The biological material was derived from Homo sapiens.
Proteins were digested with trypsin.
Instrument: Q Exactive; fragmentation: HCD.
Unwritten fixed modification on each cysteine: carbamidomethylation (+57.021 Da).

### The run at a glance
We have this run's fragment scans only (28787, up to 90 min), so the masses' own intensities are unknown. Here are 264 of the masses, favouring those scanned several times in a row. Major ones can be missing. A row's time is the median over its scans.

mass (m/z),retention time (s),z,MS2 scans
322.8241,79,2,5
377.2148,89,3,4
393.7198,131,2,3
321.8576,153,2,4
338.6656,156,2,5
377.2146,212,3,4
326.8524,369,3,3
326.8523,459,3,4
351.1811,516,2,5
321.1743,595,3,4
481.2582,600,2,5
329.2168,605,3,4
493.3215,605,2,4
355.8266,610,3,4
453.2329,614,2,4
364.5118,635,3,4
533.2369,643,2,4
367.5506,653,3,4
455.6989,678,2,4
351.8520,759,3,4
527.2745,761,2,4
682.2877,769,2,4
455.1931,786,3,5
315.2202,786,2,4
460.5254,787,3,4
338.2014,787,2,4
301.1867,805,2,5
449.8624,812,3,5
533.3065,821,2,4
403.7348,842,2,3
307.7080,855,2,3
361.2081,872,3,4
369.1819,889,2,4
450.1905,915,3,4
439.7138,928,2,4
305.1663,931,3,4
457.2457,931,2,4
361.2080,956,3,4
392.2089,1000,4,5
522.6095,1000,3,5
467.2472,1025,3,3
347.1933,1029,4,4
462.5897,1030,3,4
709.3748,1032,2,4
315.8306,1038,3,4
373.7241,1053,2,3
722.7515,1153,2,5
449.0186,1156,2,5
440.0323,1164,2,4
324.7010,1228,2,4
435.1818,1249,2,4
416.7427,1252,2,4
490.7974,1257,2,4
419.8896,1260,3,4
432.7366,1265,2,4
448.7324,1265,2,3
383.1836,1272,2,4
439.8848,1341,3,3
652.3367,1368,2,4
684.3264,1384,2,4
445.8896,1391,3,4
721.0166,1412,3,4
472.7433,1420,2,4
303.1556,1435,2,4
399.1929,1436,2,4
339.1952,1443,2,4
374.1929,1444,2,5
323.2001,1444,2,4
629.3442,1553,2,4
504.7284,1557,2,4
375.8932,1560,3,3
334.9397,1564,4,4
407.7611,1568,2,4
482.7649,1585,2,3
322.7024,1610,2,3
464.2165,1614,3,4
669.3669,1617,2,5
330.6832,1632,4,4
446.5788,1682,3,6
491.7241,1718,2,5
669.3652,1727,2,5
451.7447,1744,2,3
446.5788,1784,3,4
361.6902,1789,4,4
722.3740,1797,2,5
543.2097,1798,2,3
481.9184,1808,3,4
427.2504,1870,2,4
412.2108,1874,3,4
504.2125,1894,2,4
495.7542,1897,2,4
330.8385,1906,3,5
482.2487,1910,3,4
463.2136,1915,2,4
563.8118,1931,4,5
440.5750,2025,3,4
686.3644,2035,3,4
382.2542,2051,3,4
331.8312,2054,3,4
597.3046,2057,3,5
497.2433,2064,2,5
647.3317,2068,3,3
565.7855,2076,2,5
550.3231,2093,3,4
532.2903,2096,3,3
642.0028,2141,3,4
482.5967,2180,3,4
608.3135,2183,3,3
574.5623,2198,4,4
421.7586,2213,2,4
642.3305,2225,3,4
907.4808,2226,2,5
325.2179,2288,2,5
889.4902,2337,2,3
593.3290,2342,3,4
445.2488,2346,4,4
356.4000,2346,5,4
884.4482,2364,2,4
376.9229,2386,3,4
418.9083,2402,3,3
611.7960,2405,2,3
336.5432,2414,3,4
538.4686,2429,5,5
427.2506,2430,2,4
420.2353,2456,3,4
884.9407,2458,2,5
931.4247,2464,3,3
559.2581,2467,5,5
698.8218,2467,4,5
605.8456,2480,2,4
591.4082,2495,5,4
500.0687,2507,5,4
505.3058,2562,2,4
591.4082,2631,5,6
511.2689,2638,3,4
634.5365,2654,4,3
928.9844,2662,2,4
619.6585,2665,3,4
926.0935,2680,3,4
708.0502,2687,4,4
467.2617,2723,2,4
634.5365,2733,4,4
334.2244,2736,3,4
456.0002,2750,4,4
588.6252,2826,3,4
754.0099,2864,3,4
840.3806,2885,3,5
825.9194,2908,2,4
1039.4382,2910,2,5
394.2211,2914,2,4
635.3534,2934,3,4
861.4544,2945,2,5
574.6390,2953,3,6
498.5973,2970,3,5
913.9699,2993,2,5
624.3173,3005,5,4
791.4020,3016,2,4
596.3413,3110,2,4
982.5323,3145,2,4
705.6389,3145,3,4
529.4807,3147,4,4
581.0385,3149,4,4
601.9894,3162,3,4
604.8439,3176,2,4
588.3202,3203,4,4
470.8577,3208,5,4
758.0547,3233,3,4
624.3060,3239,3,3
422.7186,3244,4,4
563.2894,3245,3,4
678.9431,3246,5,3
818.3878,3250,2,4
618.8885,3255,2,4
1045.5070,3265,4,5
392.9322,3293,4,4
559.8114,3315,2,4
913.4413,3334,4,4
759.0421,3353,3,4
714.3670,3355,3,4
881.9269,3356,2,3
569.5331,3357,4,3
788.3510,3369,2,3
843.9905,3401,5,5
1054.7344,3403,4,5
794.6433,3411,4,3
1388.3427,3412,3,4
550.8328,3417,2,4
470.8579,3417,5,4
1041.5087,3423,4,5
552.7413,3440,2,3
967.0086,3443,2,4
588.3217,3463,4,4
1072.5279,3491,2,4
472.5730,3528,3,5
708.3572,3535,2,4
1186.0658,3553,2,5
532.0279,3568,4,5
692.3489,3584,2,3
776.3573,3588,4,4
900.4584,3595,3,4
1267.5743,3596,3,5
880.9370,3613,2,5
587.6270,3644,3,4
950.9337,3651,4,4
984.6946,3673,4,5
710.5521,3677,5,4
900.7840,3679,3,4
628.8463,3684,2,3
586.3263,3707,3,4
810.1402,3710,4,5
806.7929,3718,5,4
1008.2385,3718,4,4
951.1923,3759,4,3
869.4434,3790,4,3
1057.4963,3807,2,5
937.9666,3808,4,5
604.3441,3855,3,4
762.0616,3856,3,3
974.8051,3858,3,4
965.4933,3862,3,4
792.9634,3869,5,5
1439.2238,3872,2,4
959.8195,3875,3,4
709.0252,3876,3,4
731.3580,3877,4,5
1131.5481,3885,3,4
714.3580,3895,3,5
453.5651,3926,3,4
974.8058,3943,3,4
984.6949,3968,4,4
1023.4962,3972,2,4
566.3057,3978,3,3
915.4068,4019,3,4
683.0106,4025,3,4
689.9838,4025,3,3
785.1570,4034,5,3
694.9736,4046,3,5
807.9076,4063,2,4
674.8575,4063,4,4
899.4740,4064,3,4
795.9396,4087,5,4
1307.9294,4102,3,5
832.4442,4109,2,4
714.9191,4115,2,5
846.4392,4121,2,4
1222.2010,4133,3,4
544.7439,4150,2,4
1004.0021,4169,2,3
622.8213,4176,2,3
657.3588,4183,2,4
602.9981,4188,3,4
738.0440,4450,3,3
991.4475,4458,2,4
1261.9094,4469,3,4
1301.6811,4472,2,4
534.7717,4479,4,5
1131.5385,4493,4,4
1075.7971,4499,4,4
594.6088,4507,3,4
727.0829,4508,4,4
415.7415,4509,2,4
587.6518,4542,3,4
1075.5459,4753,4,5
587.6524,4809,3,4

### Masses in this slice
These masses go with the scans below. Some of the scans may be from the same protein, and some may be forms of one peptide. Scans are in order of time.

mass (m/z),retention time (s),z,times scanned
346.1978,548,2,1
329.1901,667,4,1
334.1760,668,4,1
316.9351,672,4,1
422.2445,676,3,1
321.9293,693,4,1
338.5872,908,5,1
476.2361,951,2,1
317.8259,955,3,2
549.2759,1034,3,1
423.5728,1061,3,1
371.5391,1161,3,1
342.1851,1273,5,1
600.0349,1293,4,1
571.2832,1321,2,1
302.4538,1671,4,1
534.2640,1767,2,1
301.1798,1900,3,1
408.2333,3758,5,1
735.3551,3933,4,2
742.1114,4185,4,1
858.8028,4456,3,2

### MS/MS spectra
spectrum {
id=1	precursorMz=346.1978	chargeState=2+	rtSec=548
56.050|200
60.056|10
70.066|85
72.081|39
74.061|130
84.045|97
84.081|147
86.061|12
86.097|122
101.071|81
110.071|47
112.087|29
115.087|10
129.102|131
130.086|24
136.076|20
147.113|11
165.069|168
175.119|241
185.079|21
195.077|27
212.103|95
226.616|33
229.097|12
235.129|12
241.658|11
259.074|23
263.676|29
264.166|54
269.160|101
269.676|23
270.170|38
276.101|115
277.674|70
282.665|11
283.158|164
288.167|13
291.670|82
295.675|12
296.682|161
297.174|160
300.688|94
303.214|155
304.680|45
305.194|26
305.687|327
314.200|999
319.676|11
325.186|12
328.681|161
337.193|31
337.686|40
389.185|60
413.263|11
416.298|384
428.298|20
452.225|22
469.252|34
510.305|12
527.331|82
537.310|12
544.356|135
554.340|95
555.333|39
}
Rank 1: no reliable match

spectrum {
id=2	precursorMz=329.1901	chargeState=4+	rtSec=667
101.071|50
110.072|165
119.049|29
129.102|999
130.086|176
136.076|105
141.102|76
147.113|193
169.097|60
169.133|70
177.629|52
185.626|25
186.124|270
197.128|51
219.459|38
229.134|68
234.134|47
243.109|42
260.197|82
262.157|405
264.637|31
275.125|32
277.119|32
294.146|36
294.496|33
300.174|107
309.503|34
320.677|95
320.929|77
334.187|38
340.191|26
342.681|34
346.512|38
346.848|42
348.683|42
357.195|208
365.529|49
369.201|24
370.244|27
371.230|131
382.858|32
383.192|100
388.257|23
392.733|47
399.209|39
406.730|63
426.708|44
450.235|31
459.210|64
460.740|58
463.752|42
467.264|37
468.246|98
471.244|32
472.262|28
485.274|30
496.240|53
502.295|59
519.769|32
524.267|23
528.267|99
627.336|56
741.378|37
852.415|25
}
Rank 1: GKPVHHGVNQLK, 99%
Protein: Large ribosomal subunit protein eL15 (RPL15, P61313)
Labelled peaks: 129.102: y1-H2O | 186.124: b2 | 357.195: b7++ | 147.113: y1 | 130.086: y1-NH3 | 110.072: immonium H | 371.230: y3-NH3 | 528.267: int. PVHHG | 260.197: y2 | 406.730: b8++ | 169.097: b2-NH3 | 502.295: y4 | 627.336: int. PVHHGV | 101.071: immonium Q | 463.752: b9++ | 348.683: b7-NH3++ | 219.459: b6+++ | 334.187: int. PVH | 309.503: b9+++ | 471.244: int. PVHH | 485.274: y4-NH3 | 370.244: y3-H2O | 388.257: y3

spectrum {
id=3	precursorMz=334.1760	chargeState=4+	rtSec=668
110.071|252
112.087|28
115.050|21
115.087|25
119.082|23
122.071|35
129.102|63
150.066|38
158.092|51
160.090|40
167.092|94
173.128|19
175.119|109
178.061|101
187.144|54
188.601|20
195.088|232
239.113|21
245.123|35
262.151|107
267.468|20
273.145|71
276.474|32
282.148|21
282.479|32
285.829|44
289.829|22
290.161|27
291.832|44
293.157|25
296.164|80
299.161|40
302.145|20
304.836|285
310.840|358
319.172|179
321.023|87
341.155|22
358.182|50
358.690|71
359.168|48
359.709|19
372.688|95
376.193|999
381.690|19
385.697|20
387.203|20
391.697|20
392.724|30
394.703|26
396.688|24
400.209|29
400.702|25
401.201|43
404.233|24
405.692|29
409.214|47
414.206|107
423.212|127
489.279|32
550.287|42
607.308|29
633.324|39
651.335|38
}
Rank 1: GHKFHHTIGGSR, 99%
Protein: Large ribosomal subunit protein eL15 (RPL15, P61313)
Labelled peaks: 376.193: y4 | 110.071: immonium H | 195.088: b2 | 319.172: y3 | 423.212: b7++ | 175.119: y1 | 262.151: y2 | 414.206: b7-H2O++ | 372.688: b6++ | 167.092: a2 | 158.092: y1-NH3 | 358.182: b10+++ | 359.168: y4-NH3 | 550.287: int. HKFH | 160.090: y3++ | 245.123: y2-NH3 | 489.279: y5 | 282.479: b7+++ | 607.308: b5 | 112.087: immonium R-NH3 | 115.050: int. GG | 239.113: int. HT | 188.601: y4++ | 302.145: y3-NH3

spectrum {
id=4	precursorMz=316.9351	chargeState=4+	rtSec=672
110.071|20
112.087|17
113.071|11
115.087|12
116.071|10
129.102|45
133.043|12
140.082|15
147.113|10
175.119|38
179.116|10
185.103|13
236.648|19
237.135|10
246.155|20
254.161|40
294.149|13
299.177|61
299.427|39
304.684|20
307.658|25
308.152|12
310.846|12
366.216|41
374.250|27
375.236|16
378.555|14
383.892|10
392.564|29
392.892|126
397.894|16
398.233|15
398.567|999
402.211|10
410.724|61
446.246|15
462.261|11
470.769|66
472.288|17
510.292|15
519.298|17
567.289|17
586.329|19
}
Rank 1: APRPTRPDKAR, 99%
Protein: Large ribosomal subunit protein eL15 (RPL15, P61313)
Labelled peaks: 398.567: y10+++ | 470.769: y8++ | 299.177: y10++++ | 366.216: y9+++ | 254.161: int. PR | 299.427: y10++++ 13C | 175.119: y1 | 374.250: y3 | 246.155: y2 | 586.329: y5 | 567.289: int. PTRPD | 112.087: immonium R-NH3 | 446.246: b8++ | 510.292: b9++ | 462.261: y8-NH3++ | 179.116: y3-NH3++

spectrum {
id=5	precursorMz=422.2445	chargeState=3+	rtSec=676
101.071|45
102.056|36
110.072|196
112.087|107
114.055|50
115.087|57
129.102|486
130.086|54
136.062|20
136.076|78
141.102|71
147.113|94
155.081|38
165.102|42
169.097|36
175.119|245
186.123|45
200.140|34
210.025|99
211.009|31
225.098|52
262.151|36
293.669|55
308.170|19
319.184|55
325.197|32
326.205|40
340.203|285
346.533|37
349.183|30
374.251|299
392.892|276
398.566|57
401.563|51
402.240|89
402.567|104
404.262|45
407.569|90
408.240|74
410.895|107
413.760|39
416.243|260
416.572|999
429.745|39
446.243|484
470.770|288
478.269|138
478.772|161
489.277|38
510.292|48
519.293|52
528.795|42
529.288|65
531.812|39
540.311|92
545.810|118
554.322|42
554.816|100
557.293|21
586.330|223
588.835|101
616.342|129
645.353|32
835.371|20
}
The same neutral mass as scan 4, in a different charge state and at about the same time. Recurring here: scan 4's b8++, b9++, y1, y3, y5, y8++ and y10+++.
Rank 1: APRPTRPDKAR, 99%
Protein: Large ribosomal subunit protein eL15 (RPL15, P61313)
Labelled peaks: 416.572: precursor-NH3+++ | 446.243: b8++ | 374.251: y3 | 470.770: y8++ | 340.203: b6++ | 416.243: precursor-H2O+++ | 175.119: y1 | 586.330: y5 | 545.810: b10++ | 112.087: immonium R-NH3 | 588.835: y10-NH3++ | 540.311: y9-NH3++ | 141.102: a2 | 398.566: y10+++ | 293.669: y5++ | 510.292: b9++ | 489.277: y4 | 169.097: b2 | 262.151: b5++ | 200.140: int. KA | 325.197: b3 | 308.170: b3-NH3

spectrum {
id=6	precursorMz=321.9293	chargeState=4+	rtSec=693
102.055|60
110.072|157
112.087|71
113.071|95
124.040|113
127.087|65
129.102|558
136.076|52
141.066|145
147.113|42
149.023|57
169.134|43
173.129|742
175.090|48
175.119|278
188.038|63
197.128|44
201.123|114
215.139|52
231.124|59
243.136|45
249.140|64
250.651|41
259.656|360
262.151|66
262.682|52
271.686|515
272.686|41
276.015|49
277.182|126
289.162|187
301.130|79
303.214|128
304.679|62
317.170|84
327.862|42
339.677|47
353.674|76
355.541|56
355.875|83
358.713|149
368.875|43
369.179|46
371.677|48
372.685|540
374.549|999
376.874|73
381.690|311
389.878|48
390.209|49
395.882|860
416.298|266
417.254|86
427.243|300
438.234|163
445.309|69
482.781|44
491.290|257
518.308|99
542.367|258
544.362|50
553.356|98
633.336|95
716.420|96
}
Rank 1: VGM[Oxidation]KHYHLKR, 99%
Protein: Large ribosomal subunit protein uL15 (RPL27A, P46776)
Labelled peaks: 395.882: y9+++ | 129.102: a2 | 427.243: y6++ | 175.119: y1 | 416.298: y3 | 491.290: y7++ | 110.072: immonium H | 358.713: y5++ | 303.214: y2 | 277.182: y4++ | 553.356: y4 | 716.420: y5 | 376.874: y8+++ | 112.087: immonium R-NH3 | 136.076: immonium Y | 482.781: y7-NH3++ | 327.862: y7+++

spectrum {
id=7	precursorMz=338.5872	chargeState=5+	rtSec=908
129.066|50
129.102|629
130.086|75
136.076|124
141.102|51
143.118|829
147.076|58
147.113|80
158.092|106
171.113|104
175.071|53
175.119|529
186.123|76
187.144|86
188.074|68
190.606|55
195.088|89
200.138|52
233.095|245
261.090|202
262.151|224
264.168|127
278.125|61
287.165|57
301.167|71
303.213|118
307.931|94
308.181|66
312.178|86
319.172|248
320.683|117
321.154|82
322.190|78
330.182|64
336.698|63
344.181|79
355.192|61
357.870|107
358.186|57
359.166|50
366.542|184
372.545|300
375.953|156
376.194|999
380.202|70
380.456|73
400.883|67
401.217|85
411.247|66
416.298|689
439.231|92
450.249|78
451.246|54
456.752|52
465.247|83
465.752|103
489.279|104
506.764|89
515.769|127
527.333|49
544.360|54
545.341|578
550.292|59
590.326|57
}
Relative to scan 3, this peptide measures about 355.22 Da heavier. The peaks in common include scan 3's y1, y2, y3, y4 and y5. Moved by the same mass, divided by the ion's charge: that scan's b7+++ to 400.883 (b11+++ here).
Rank 1: GLGKGHKFHHTIGGSR, 90%
Protein: Large ribosomal subunit protein eL15 (RPL15, P61313)
Labelled peaks: 376.194: y4 | 143.118: a2 | 175.119: y1 | 319.172: y3 | 262.151: y2 | 158.092: y1-NH3 | 171.113: b2 | 489.279: y5 | 401.217: b11+++ 13C | 380.202: int. GKGH | 400.883: b11+++ | 355.192: y7-H2O++ | 550.292: int. HKFH | 358.186: y4-H2O | 590.326: y6 | 200.138: a3 | 359.166: y4-NH3

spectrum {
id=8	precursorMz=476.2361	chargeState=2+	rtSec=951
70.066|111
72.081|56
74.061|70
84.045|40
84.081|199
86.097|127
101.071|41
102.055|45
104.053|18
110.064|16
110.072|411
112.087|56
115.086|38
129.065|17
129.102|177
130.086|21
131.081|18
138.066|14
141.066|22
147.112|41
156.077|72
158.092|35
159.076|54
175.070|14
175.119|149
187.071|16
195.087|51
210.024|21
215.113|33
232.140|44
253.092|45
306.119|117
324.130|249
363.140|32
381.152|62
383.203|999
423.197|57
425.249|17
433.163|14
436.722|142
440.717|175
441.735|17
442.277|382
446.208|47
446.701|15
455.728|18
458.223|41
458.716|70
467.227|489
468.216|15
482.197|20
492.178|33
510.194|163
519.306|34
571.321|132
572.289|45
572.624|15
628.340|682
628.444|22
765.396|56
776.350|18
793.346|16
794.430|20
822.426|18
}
Rank 1: ADHGEPIGR, 99%
Protein: Heat shock protein HSP 90-beta (HSP90AB1, P08238) (or a close relative)
Labelled peaks: 383.203: y7++ | 628.340: y6 | 467.227: precursor-H2O++ | 110.072: immonium H | 442.277: y4 | 324.130: b3 | 440.717: y8++ | 510.194: b5 | 175.119: y1 | 571.321: y5 | 86.097: immonium L/I | 306.119: b3-H2O | 70.066: immonium P | 381.152: b4 | 112.087: immonium R-NH3 | 765.396: y7 | 159.076: a2 | 195.087: int. HG | 253.092: int. DH | 102.055: immonium E | 232.140: y2 | 84.045: immonium E-H2O | 158.092: y1-NH3 | 215.113: y2-NH3 | 492.178: b5-H2O | 363.140: b4-H2O | 482.197: a5 | 425.249: y4-NH3 | 187.071: b2

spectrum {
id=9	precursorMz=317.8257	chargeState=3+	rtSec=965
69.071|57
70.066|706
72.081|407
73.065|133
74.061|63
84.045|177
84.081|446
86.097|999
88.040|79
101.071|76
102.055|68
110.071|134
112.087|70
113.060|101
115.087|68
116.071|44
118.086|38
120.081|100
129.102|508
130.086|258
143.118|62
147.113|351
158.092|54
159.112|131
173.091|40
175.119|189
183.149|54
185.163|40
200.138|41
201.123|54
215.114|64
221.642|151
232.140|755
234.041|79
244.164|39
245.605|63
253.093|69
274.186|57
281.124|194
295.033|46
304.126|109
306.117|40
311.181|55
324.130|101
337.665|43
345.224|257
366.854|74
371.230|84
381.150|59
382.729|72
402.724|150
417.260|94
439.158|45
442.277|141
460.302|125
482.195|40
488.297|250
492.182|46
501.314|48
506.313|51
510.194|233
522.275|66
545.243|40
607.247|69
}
Same neutral mass as scan 8, in a different charge state and at about the same time. Recurring here: scan 8's b3, b4, b5, y1, y2 and y4.
Rank 1: ADHGEPIGR, 99%
Protein: Heat shock protein HSP 90-beta (HSP90AB1, P08238) (or a close relative)
Labelled peaks: 86.097: immonium L/I | 232.140: y2 | 70.066: immonium P | 345.224: y3 | 510.194: b5 | 175.119: y1 | 84.045: immonium E-H2O | 221.642: y4++ | 442.277: y4 | 110.071: immonium H | 304.126: b6++ | 324.130: b3 | 88.040: immonium D | 112.087: immonium R-NH3 | 253.093: int. DH | 607.247: b6 | 102.055: immonium E | 215.114: y2-NH3 | 381.150: b4 | 158.092: y1-NH3 | 492.182: b5-H2O | 439.158: int. DHGE | 306.117: b3-H2O

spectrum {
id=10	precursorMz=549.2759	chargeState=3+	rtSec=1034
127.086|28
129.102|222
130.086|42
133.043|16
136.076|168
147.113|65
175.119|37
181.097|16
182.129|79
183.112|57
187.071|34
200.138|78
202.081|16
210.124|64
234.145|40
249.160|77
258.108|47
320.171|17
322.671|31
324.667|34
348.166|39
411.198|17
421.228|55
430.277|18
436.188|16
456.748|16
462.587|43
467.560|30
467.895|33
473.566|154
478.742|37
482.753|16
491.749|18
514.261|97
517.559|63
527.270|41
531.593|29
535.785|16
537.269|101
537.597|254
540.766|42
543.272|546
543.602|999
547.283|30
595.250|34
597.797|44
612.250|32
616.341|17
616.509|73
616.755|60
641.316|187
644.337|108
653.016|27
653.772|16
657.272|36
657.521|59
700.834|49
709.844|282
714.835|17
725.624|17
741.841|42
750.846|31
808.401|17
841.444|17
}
Rank 1: QVHSTERPFKCEK, 99%
Protein: Myc-associated zinc finger protein (MAZ, P56270)
Labelled peaks: 543.602: precursor-NH3+++ | 543.272: precursor-H2O+++ | 709.844: y11++ | 129.102: y1-H2O | 641.316: y10++ | 473.566: y11+++ | 200.138: a2 | 147.113: y1 | 210.124: b2-H2O | 700.834: y11-H2O++ | 597.797: y9++ | 741.841: b12-NH3++ | 130.086: y1-NH3 | 348.166: b3-NH3 | 547.283: y8++ | 411.198: b7-NH3++ | 808.401: y6 | 482.753: y7++ | 436.188: y3 | 133.043: immonium C(cam)

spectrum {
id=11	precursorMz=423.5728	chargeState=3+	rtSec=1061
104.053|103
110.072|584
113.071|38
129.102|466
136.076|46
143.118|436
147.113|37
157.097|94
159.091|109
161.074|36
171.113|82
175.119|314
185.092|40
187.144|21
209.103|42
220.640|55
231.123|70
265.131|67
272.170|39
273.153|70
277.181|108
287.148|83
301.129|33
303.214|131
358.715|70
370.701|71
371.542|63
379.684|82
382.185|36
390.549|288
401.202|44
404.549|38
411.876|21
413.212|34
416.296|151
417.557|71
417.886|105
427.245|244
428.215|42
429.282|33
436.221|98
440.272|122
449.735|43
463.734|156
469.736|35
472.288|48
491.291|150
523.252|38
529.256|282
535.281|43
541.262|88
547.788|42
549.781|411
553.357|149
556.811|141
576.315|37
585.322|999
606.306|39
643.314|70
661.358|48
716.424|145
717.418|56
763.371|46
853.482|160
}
Compared with scan 6, the neutral mass is about 15.99 Da lighter. Recurring here: that scan's y2, y3, y4, y4++, y5, y5++, y6++ and y7++. Moved by the same mass, divided by the ion's charge: that scan's y8+++ to 371.542, y9+++ to 390.549.
Rank 1: VGMKHYHLKR, 99%
Protein: Large ribosomal subunit protein uL15 (RPL27A, P46776)
Labelled peaks: 585.322: y9++ | 110.072: immonium H | 129.102: a2 | 175.119: y1 | 390.549: y9+++ | 427.245: y6++ | 853.482: y6 | 416.296: y3 | 491.291: y7++ | 553.357: y4 | 716.424: y5 | 556.811: y8++ | 303.214: y2 | 277.181: y4++ | 104.053: immonium M | 157.097: b2 | 358.715: y5++ | 371.542: y8+++ | 136.076: immonium Y | 535.281: b5-H2O | 301.129: int. HY

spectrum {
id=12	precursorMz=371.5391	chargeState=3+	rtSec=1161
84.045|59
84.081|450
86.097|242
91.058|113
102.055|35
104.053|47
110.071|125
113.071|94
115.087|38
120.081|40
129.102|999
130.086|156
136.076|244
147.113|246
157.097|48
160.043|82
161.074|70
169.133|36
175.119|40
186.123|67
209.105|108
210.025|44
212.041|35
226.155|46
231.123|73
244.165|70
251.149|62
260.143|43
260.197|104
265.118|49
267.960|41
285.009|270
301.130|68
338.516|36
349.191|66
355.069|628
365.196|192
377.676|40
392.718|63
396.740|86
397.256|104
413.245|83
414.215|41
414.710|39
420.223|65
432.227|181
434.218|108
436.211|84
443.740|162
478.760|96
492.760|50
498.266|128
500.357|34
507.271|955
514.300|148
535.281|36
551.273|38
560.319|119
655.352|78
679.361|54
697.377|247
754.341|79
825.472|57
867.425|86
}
Compared with scan 11, this peptide measures about 156.10 Da lighter. Recurring here: that scan's b2. Moved by the same mass: scan 11's y2 to 147.113 (y1 here), y3 to 260.197 (y2 here), y4 to 397.256 (y3 here), y5 to 560.319 (y4 here), y6 to 697.377 (y5 here).
Rank 1: VGMKHYHLK, 99%
Protein: Large ribosomal subunit protein uL15 (RPL27A, P46776)
Labelled peaks: 129.102: a2 | 507.271: y8++ | 84.081: immonium K-NH3 | 697.377: y5 | 147.113: y1 | 136.076: immonium Y | 86.097: immonium L/I | 130.086: y1-NH3 | 110.071: immonium H | 560.319: y4 | 397.256: y3 | 260.197: y2 | 478.760: y7++ | 301.130: int. HY | 349.191: y5++ | 251.149: int. HL | 825.472: y6 | 157.097: b2 | 104.053: immonium M | 260.143: a3 | 414.215: int. YHL | 551.273: int. HYHL | 535.281: b5-H2O | 338.516: y8+++

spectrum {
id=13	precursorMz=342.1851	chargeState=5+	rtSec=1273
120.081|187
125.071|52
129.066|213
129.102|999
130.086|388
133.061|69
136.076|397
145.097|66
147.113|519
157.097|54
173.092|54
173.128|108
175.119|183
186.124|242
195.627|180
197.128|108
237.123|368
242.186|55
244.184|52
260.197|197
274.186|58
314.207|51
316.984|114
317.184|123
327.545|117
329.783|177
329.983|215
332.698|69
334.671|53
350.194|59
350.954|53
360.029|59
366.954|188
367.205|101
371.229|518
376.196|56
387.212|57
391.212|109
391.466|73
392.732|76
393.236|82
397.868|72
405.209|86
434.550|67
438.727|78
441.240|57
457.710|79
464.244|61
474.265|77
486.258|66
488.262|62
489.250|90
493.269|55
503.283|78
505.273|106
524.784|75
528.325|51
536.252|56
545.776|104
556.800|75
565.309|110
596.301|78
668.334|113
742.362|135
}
Rank 1: GATYGKPVHHGVN[Deamidated]QLK, 50% or GATYGKPVHHGVNQ[Deamidated]LK, 35% or something else, 15%
The doubt is over which residue is modified.
Protein: Large ribosomal subunit protein eL15 (RPL15, P61313)
Labelled peaks under the best match: 129.102: y1-H2O | 147.113: y1 | 371.229: y3-NH3 | 136.076: immonium Y | 130.086: y1-NH3 | 129.066: b2 | 260.197: y2 | 565.309: y10++ | 503.283: y4 | 556.800: y10-NH3++ | 486.258: y4-NH3 | 242.186: y2-H2O | 493.269: y13+++

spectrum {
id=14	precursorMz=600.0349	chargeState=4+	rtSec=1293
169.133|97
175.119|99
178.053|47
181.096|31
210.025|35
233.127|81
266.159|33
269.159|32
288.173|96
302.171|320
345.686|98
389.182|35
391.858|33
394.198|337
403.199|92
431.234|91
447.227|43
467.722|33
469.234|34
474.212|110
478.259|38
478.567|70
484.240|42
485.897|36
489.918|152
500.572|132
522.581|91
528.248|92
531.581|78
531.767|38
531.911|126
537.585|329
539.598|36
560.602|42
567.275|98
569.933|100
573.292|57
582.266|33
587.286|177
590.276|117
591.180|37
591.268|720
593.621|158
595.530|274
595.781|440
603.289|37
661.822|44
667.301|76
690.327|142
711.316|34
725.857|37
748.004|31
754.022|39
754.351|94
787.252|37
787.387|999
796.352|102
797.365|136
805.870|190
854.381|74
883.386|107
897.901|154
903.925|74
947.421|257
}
Rank 1: HKLSHSDEKPYQCPVCQQR, 99%
Protein: Myc-associated zinc finger protein (MAZ, P56270)
Labelled peaks: 787.387: y6 | 591.268: y4 | 595.781: precursor-NH3++++ | 394.198: y6++ | 537.585: b13+++ | 302.171: b5++ | 595.530: precursor-H2O++++ | 947.421: y7 | 805.870: b13++ | 897.901: y14++ | 690.327: y5 | 797.365: b13-NH3++ | 531.911: y12+++ 13C | 474.212: y7++ | 569.933: b14+++ | 175.119: y1 | 345.686: b6++ | 754.351: y18+++ 13C | 403.199: b7++ | 431.234: y3 | 531.581: y12+++ | 854.381: y13++ | 903.925: b15++ | 661.822: b11++ | 484.240: b12+++ | 754.022: y18+++ | 531.767: b9++ | 725.857: b12++ | 389.182: int. PYQ | 711.316: y17+++ | 467.722: b8++ | 266.159: b2

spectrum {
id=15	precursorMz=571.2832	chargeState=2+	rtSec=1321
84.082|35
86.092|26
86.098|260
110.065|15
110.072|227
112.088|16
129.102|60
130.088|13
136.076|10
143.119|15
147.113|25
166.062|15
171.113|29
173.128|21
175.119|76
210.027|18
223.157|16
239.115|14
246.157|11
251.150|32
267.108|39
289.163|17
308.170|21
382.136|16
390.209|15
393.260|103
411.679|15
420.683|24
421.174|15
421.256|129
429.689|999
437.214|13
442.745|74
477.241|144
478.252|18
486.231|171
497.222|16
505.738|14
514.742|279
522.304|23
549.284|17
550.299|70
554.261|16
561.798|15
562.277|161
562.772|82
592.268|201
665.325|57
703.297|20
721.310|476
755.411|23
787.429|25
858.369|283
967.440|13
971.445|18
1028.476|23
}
Rank 1: LGIHEDSTNR, 99%
Protein: Heat shock protein HSP 90-beta (HSP90AB1, P08238)
Labelled peaks: 429.689: y7++ | 721.310: y6 | 858.369: y7 | 514.742: y9++ | 86.098: immonium L/I | 110.072: immonium H | 592.268: y5 | 486.231: y8++ | 562.277: precursor-H2O++ | 477.241: y4 | 421.256: b4 | 393.260: a4 | 562.772: precursor-NH3++ | 175.119: y1 | 550.299: b5 | 665.325: b6 | 267.108: int. HE | 251.150: int. IH | 171.113: b2 | 420.683: y7-H2O++ | 1028.476: y9 | 522.304: a5 | 308.170: int. GIH | 703.297: y6-H2O | 971.445: y8 | 289.163: y2 | 112.088: immonium R-NH3 | 223.157: int. IH-CO | 382.136: int. HED | 143.119: a2 | 390.209: y3 | 421.174: y7-NH3++ | 505.738: y9-H2O++ | 239.115: int. HE-CO | 967.440: b9 | 437.214: int. GIHE

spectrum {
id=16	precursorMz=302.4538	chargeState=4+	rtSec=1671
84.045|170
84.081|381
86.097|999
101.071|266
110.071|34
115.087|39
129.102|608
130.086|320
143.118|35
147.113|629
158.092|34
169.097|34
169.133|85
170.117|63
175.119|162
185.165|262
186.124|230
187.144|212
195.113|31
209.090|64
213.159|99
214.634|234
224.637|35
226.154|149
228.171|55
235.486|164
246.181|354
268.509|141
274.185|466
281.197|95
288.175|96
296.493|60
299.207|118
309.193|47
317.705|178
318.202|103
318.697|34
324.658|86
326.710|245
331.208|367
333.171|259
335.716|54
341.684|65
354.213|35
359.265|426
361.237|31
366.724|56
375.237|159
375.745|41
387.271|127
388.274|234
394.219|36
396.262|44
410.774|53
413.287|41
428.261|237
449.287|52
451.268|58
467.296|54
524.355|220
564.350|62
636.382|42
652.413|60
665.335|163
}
Rank 1: GKLPKQPVIVK, 99%
Protein: Large ribosomal subunit protein uL15 (RPL27A, P46776)
Labelled peaks: 86.097: immonium L/I | 147.113: y1 | 129.102: y1-H2O | 359.265: y3 | 84.081: immonium K-NH3 | 246.181: y2 | 130.086: y1-NH3 | 101.071: immonium Q | 185.165: int. VI-CO | 326.710: b6++ | 186.124: b2 | 524.355: b5 | 317.705: b6-H2O++ | 84.045: immonium Q-NH3 | 375.237: b7++ | 226.154: int. PK | 299.207: b3 | 213.159: int. VI | 281.197: b3-H2O | 652.413: b6 | 451.268: int. PKQP | 366.724: b7-NH3++ | 228.171: y2-H2O | 467.296: int. LPKQ | 396.262: b4 | 354.213: int. PKQ | 169.097: b2-NH3
Probable second peptide in the scan: KGHAVGDIPGVR, charge 4, m/z 302.17; its peaks: 175.119: y1 | 274.185: y2 | 331.208: y3 | 394.219: b4 | 428.261: y4 | 665.335: b7

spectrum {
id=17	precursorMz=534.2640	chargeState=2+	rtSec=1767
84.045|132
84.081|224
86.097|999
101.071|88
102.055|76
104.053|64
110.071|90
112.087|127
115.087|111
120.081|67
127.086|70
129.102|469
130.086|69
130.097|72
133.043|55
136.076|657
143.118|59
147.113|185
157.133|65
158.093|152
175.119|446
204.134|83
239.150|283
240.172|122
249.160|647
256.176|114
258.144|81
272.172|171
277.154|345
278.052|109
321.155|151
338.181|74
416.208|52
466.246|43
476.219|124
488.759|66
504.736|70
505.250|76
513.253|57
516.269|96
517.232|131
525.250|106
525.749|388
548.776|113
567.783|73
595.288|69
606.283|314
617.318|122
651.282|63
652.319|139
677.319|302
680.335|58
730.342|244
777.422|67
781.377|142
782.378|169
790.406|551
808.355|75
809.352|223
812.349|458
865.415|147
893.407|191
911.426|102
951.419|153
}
Rank 1: VRCWQYR, 99%
Protein: Large ribosomal subunit protein eL15 (RPL15, P61313)
Labelled peaks: 136.076: immonium Y | 812.349: y5 | 175.119: y1 | 525.749: precursor-NH3++ | 239.150: b2-NH3 | 730.342: b5 | 893.407: b6 | 951.419: y6-NH3 | 158.093: y1-NH3 | 321.155: y2-NH3 | 865.415: a6 | 652.319: y4 | 84.045: immonium Q-NH3 | 112.087: immonium R-NH3 | 476.219: y6-NH3++ | 256.176: b2 | 525.250: precursor-H2O++ | 101.071: immonium Q | 338.181: y2 | 133.043: immonium C(cam) | 416.208: b3 | 466.246: y3

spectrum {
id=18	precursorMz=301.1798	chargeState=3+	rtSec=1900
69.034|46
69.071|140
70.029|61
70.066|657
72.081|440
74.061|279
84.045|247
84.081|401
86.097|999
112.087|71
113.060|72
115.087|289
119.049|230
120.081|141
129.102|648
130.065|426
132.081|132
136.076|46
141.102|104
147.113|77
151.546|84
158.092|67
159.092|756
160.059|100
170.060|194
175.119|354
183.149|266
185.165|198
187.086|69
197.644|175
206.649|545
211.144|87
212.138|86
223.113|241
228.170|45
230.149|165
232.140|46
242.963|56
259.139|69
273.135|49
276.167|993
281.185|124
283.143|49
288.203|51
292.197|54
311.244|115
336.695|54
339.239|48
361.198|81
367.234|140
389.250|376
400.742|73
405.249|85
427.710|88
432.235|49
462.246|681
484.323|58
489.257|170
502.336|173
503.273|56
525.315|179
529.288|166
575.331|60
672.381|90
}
Rank 1: TKPIWTR, 99%
Protein: Heat shock protein HSP 90-beta (HSP90AB1, P08238) (or a close relative)
Labelled peaks: 86.097: immonium L/I | 276.167: y2 | 159.092: immonium W | 462.246: y3 | 70.066: immonium P | 84.081: immonium K-NH3 | 175.119: y1 | 74.061: a1 | 183.149: int. PI-CO | 223.113: y3-NH3++ | 525.315: int. KPIW | 230.149: b2 | 672.381: y5 | 211.144: int. PI | 212.138: b2-H2O | 400.742: y6++ | 112.087: immonium R-NH3 | 259.139: y2-NH3 | 158.092: y1-NH3 | 575.331: y4 | 336.695: y5++ | 339.239: int. KPI

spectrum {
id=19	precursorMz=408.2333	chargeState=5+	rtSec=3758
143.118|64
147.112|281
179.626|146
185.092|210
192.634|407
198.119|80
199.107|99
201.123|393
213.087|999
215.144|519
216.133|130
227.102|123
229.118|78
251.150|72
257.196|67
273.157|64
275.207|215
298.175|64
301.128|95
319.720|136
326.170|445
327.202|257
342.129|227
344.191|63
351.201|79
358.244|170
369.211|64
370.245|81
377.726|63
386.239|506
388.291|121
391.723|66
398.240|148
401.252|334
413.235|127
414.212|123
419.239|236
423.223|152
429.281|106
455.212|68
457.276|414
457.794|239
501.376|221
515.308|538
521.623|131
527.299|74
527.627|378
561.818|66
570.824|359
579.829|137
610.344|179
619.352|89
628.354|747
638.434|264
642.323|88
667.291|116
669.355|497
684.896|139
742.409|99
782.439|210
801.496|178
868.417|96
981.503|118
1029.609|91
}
Rank 1: SKGLAPDLPEDLYHLIKK, 99%
Protein: Small ribosomal subunit protein uS15 (RPS13, P62277)
Labelled peaks: 213.087: int. PD | 628.354: y10++ | 515.308: y8++ | 386.239: b4 | 669.355: b7 | 326.170: int. PDL | 457.276: b5 | 201.123: int. DL-CO | 527.627: y13+++ | 570.824: y9-H2O++ | 401.252: y6++ | 147.112: y1 | 638.434: y5 | 457.794: y7++ | 419.239: y10+++ | 342.129: int. PED | 501.376: y4 | 275.207: y2 | 185.092: int. PD-CO | 782.439: b8 | 801.496: y6 | 358.244: a4 | 423.223: int. PDLP | 684.896: y11++ | 579.829: y9++ | 319.720: y5++ | 216.133: b2 | 227.102: int. PE | 414.212: int. LYH | 388.291: y3 | 667.291: int. PDLPED | 429.281: a5 | 742.409: y12++ | 199.107: b2-NH3 | 301.128: int. YH | 1029.609: y8 | 619.352: y10-H2O++ | 370.245: int. KGLA | 229.118: int. DL | 527.299: int. LYHL | 251.150: int. HL | 455.212: int. DLPE | 257.196: y2-H2O | 391.723: b8++ | 369.211: b4-NH3 | 273.157: b3

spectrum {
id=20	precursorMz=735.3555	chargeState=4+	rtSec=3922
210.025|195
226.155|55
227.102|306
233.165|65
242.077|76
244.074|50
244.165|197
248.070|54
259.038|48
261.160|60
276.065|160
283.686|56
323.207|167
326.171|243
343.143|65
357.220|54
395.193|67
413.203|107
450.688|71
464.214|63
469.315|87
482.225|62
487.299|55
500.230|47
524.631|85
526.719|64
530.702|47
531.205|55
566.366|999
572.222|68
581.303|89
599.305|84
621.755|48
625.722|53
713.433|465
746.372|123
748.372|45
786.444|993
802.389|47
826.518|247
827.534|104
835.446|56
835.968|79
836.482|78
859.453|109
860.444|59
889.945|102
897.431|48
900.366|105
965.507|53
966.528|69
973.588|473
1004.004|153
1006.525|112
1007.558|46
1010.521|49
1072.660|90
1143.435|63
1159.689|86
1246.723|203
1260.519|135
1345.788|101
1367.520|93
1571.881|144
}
Rank 1: DCGCKP[Oxidation]CICTVPEVSSVFIFPPKPK, 70% or something else, 30%
Labelled peaks: 566.366: y5 | 786.444: y14++ | 973.588: y8 | 713.433: y6 | 227.102: int. PE | 826.518: y7 | 326.171: int. VPE | 1246.723: y11 | 244.165: y2 | 323.207: int. PPK | 276.065: b2 | 1571.881: y14 | 413.203: int. PEVS | 1345.788: y12 | 1367.520: b11 | 1072.660: y9 | 469.315: y4 | 1159.689: y10 | 524.631: y14+++ | 599.305: int. PEVSSV | 966.528: y17++ | 233.165: int. FI-CO | 261.160: int. FI | 283.686: y5++ | 487.299: y8++ | 226.155: y2-H2O | 248.070: a2 | 357.220: y6++ | 625.722: b10-H2O++

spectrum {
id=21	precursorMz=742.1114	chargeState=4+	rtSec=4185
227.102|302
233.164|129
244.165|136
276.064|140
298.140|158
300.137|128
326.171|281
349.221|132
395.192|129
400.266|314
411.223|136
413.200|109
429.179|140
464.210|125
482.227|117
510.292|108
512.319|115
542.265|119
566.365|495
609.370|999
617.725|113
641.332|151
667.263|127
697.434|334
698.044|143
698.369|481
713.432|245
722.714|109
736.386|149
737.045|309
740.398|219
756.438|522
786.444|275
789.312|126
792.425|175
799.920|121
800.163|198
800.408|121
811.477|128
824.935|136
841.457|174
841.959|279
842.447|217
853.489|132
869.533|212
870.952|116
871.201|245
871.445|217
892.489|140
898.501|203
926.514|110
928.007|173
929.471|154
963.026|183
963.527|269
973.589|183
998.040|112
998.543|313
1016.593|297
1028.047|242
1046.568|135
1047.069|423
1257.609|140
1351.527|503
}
Rank 1: DCGCKPCICTVPEVSSVFIFPPK[Carbamyl]PK, 40% or something else, 60%
Labelled peaks: 609.370: y5 | 756.438: y6 | 1351.527: b11 | 1016.593: y8 | 326.171: int. VPE | 276.064: b2 | 244.165: y2 | 667.263: b11-H2O++ | 789.312: b13++ | 512.319: y4 | 617.725: b10-H2O++ | 413.200: int. PEVS

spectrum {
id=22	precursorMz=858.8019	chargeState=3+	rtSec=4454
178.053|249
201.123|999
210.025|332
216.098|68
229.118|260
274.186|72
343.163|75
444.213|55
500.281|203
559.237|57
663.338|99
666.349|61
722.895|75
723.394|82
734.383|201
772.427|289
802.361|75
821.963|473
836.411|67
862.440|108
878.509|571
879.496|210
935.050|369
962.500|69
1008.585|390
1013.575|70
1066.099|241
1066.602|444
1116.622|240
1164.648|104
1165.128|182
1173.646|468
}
Rank 1: DINTDFLLVVLRDVVQAYPEVR, 99%
Protein: ATP-dependent RNA helicase A (DHX9, Q08211)
Labelled peaks: 201.123: a2 | 878.509: y15++ | 821.963: y14++ | 1173.646: y20++ | 1066.602: y18++ 13C | 1008.585: y17++ | 935.050: y16++ | 772.427: y13++ | 229.118: b2 | 1066.099: y18++ | 1116.622: y19++ | 500.281: y4 | 734.383: y6 | 1165.128: y20-NH3++ | 862.440: y7 | 1164.648: y20-H2O++ | 663.338: y5 | 723.394: y12++ 13C | 802.361: b7-NH3 | 722.895: y12++ | 343.163: b3 | 274.186: y2 | 216.098: int. NT | 666.349: y11++ | 559.237: b5 | 444.213: b4

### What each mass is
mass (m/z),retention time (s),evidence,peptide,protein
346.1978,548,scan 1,unknown,-
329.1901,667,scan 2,GKPVHHGVNQLK,RPL15
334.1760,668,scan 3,GHKFHHTIGGSR,RPL15
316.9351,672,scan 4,APRPTRPDKAR,RPL15
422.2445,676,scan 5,APRPTRPDKAR,RPL15
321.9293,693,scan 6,VGM[Oxidation]KHYHLKR,RPL27A
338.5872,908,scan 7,GLGKGHKFHHTIGGSR,RPL15
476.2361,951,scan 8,ADHGEPIGR,HSP90AB1 (or a close relative)
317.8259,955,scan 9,ADHGEPIGR,HSP90AB1 (or a close relative)
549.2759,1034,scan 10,QVHSTERPFKCEK,MAZ
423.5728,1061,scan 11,VGMKHYHLKR,RPL27A
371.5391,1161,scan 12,VGMKHYHLK,RPL27A
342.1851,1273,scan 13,GATYGKPVHHGVN[Deamidated]QLK (site uncertain),RPL15
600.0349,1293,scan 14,HKLSHSDEKPYQCPVCQQR,MAZ
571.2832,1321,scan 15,LGIHEDSTNR,HSP90AB1
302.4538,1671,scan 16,GKLPKQPVIVK,RPL27A
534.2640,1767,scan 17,VRCWQYR,RPL15
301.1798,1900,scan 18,TKPIWTR,HSP90AB1 (or a close relative)
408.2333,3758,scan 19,SKGLAPDLPEDLYHLIKK,RPS13
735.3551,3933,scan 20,DCGCKP[Oxidation]CICTVPEVSSVFIFPPKPK (uncertain),-
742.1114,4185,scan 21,DCGCKPCICTVPEVSSVFIFPPK[Carbamyl]PK (only a guess),-
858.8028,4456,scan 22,DINTDFLLVVLRDVVQAYPEVR,DHX9

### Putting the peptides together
- Scans 2, 3, 4, 5, 7, 13 and 17: 6 peptides of Large ribosomal subunit protein eL15 (RPL15, P61313). These scans cover residues 25-31, 39-49, 78-93 and 173-188 of its 204 residues.
- Scans 6, 11, 12 and 16: 3 peptides of Large ribosomal subunit protein uL15 (RPL27A, P46776). These scans cover residues 56-65 and 115-125 of its 148 residues.
- Scans 8, 9, 15 and 18: 3 peptides of Heat shock protein HSP 90-beta (HSP90AB1, P08238). These scans cover residues 169-177, 285-291 and 439-448 of its 724 residues. 2 of the peptides could also come from a close relative.
- Scans 10 and 14: 2 peptides of Myc-associated zinc finger protein (MAZ, P56270). These scans cover residues 297-315 and 358-370 of its 477 residues.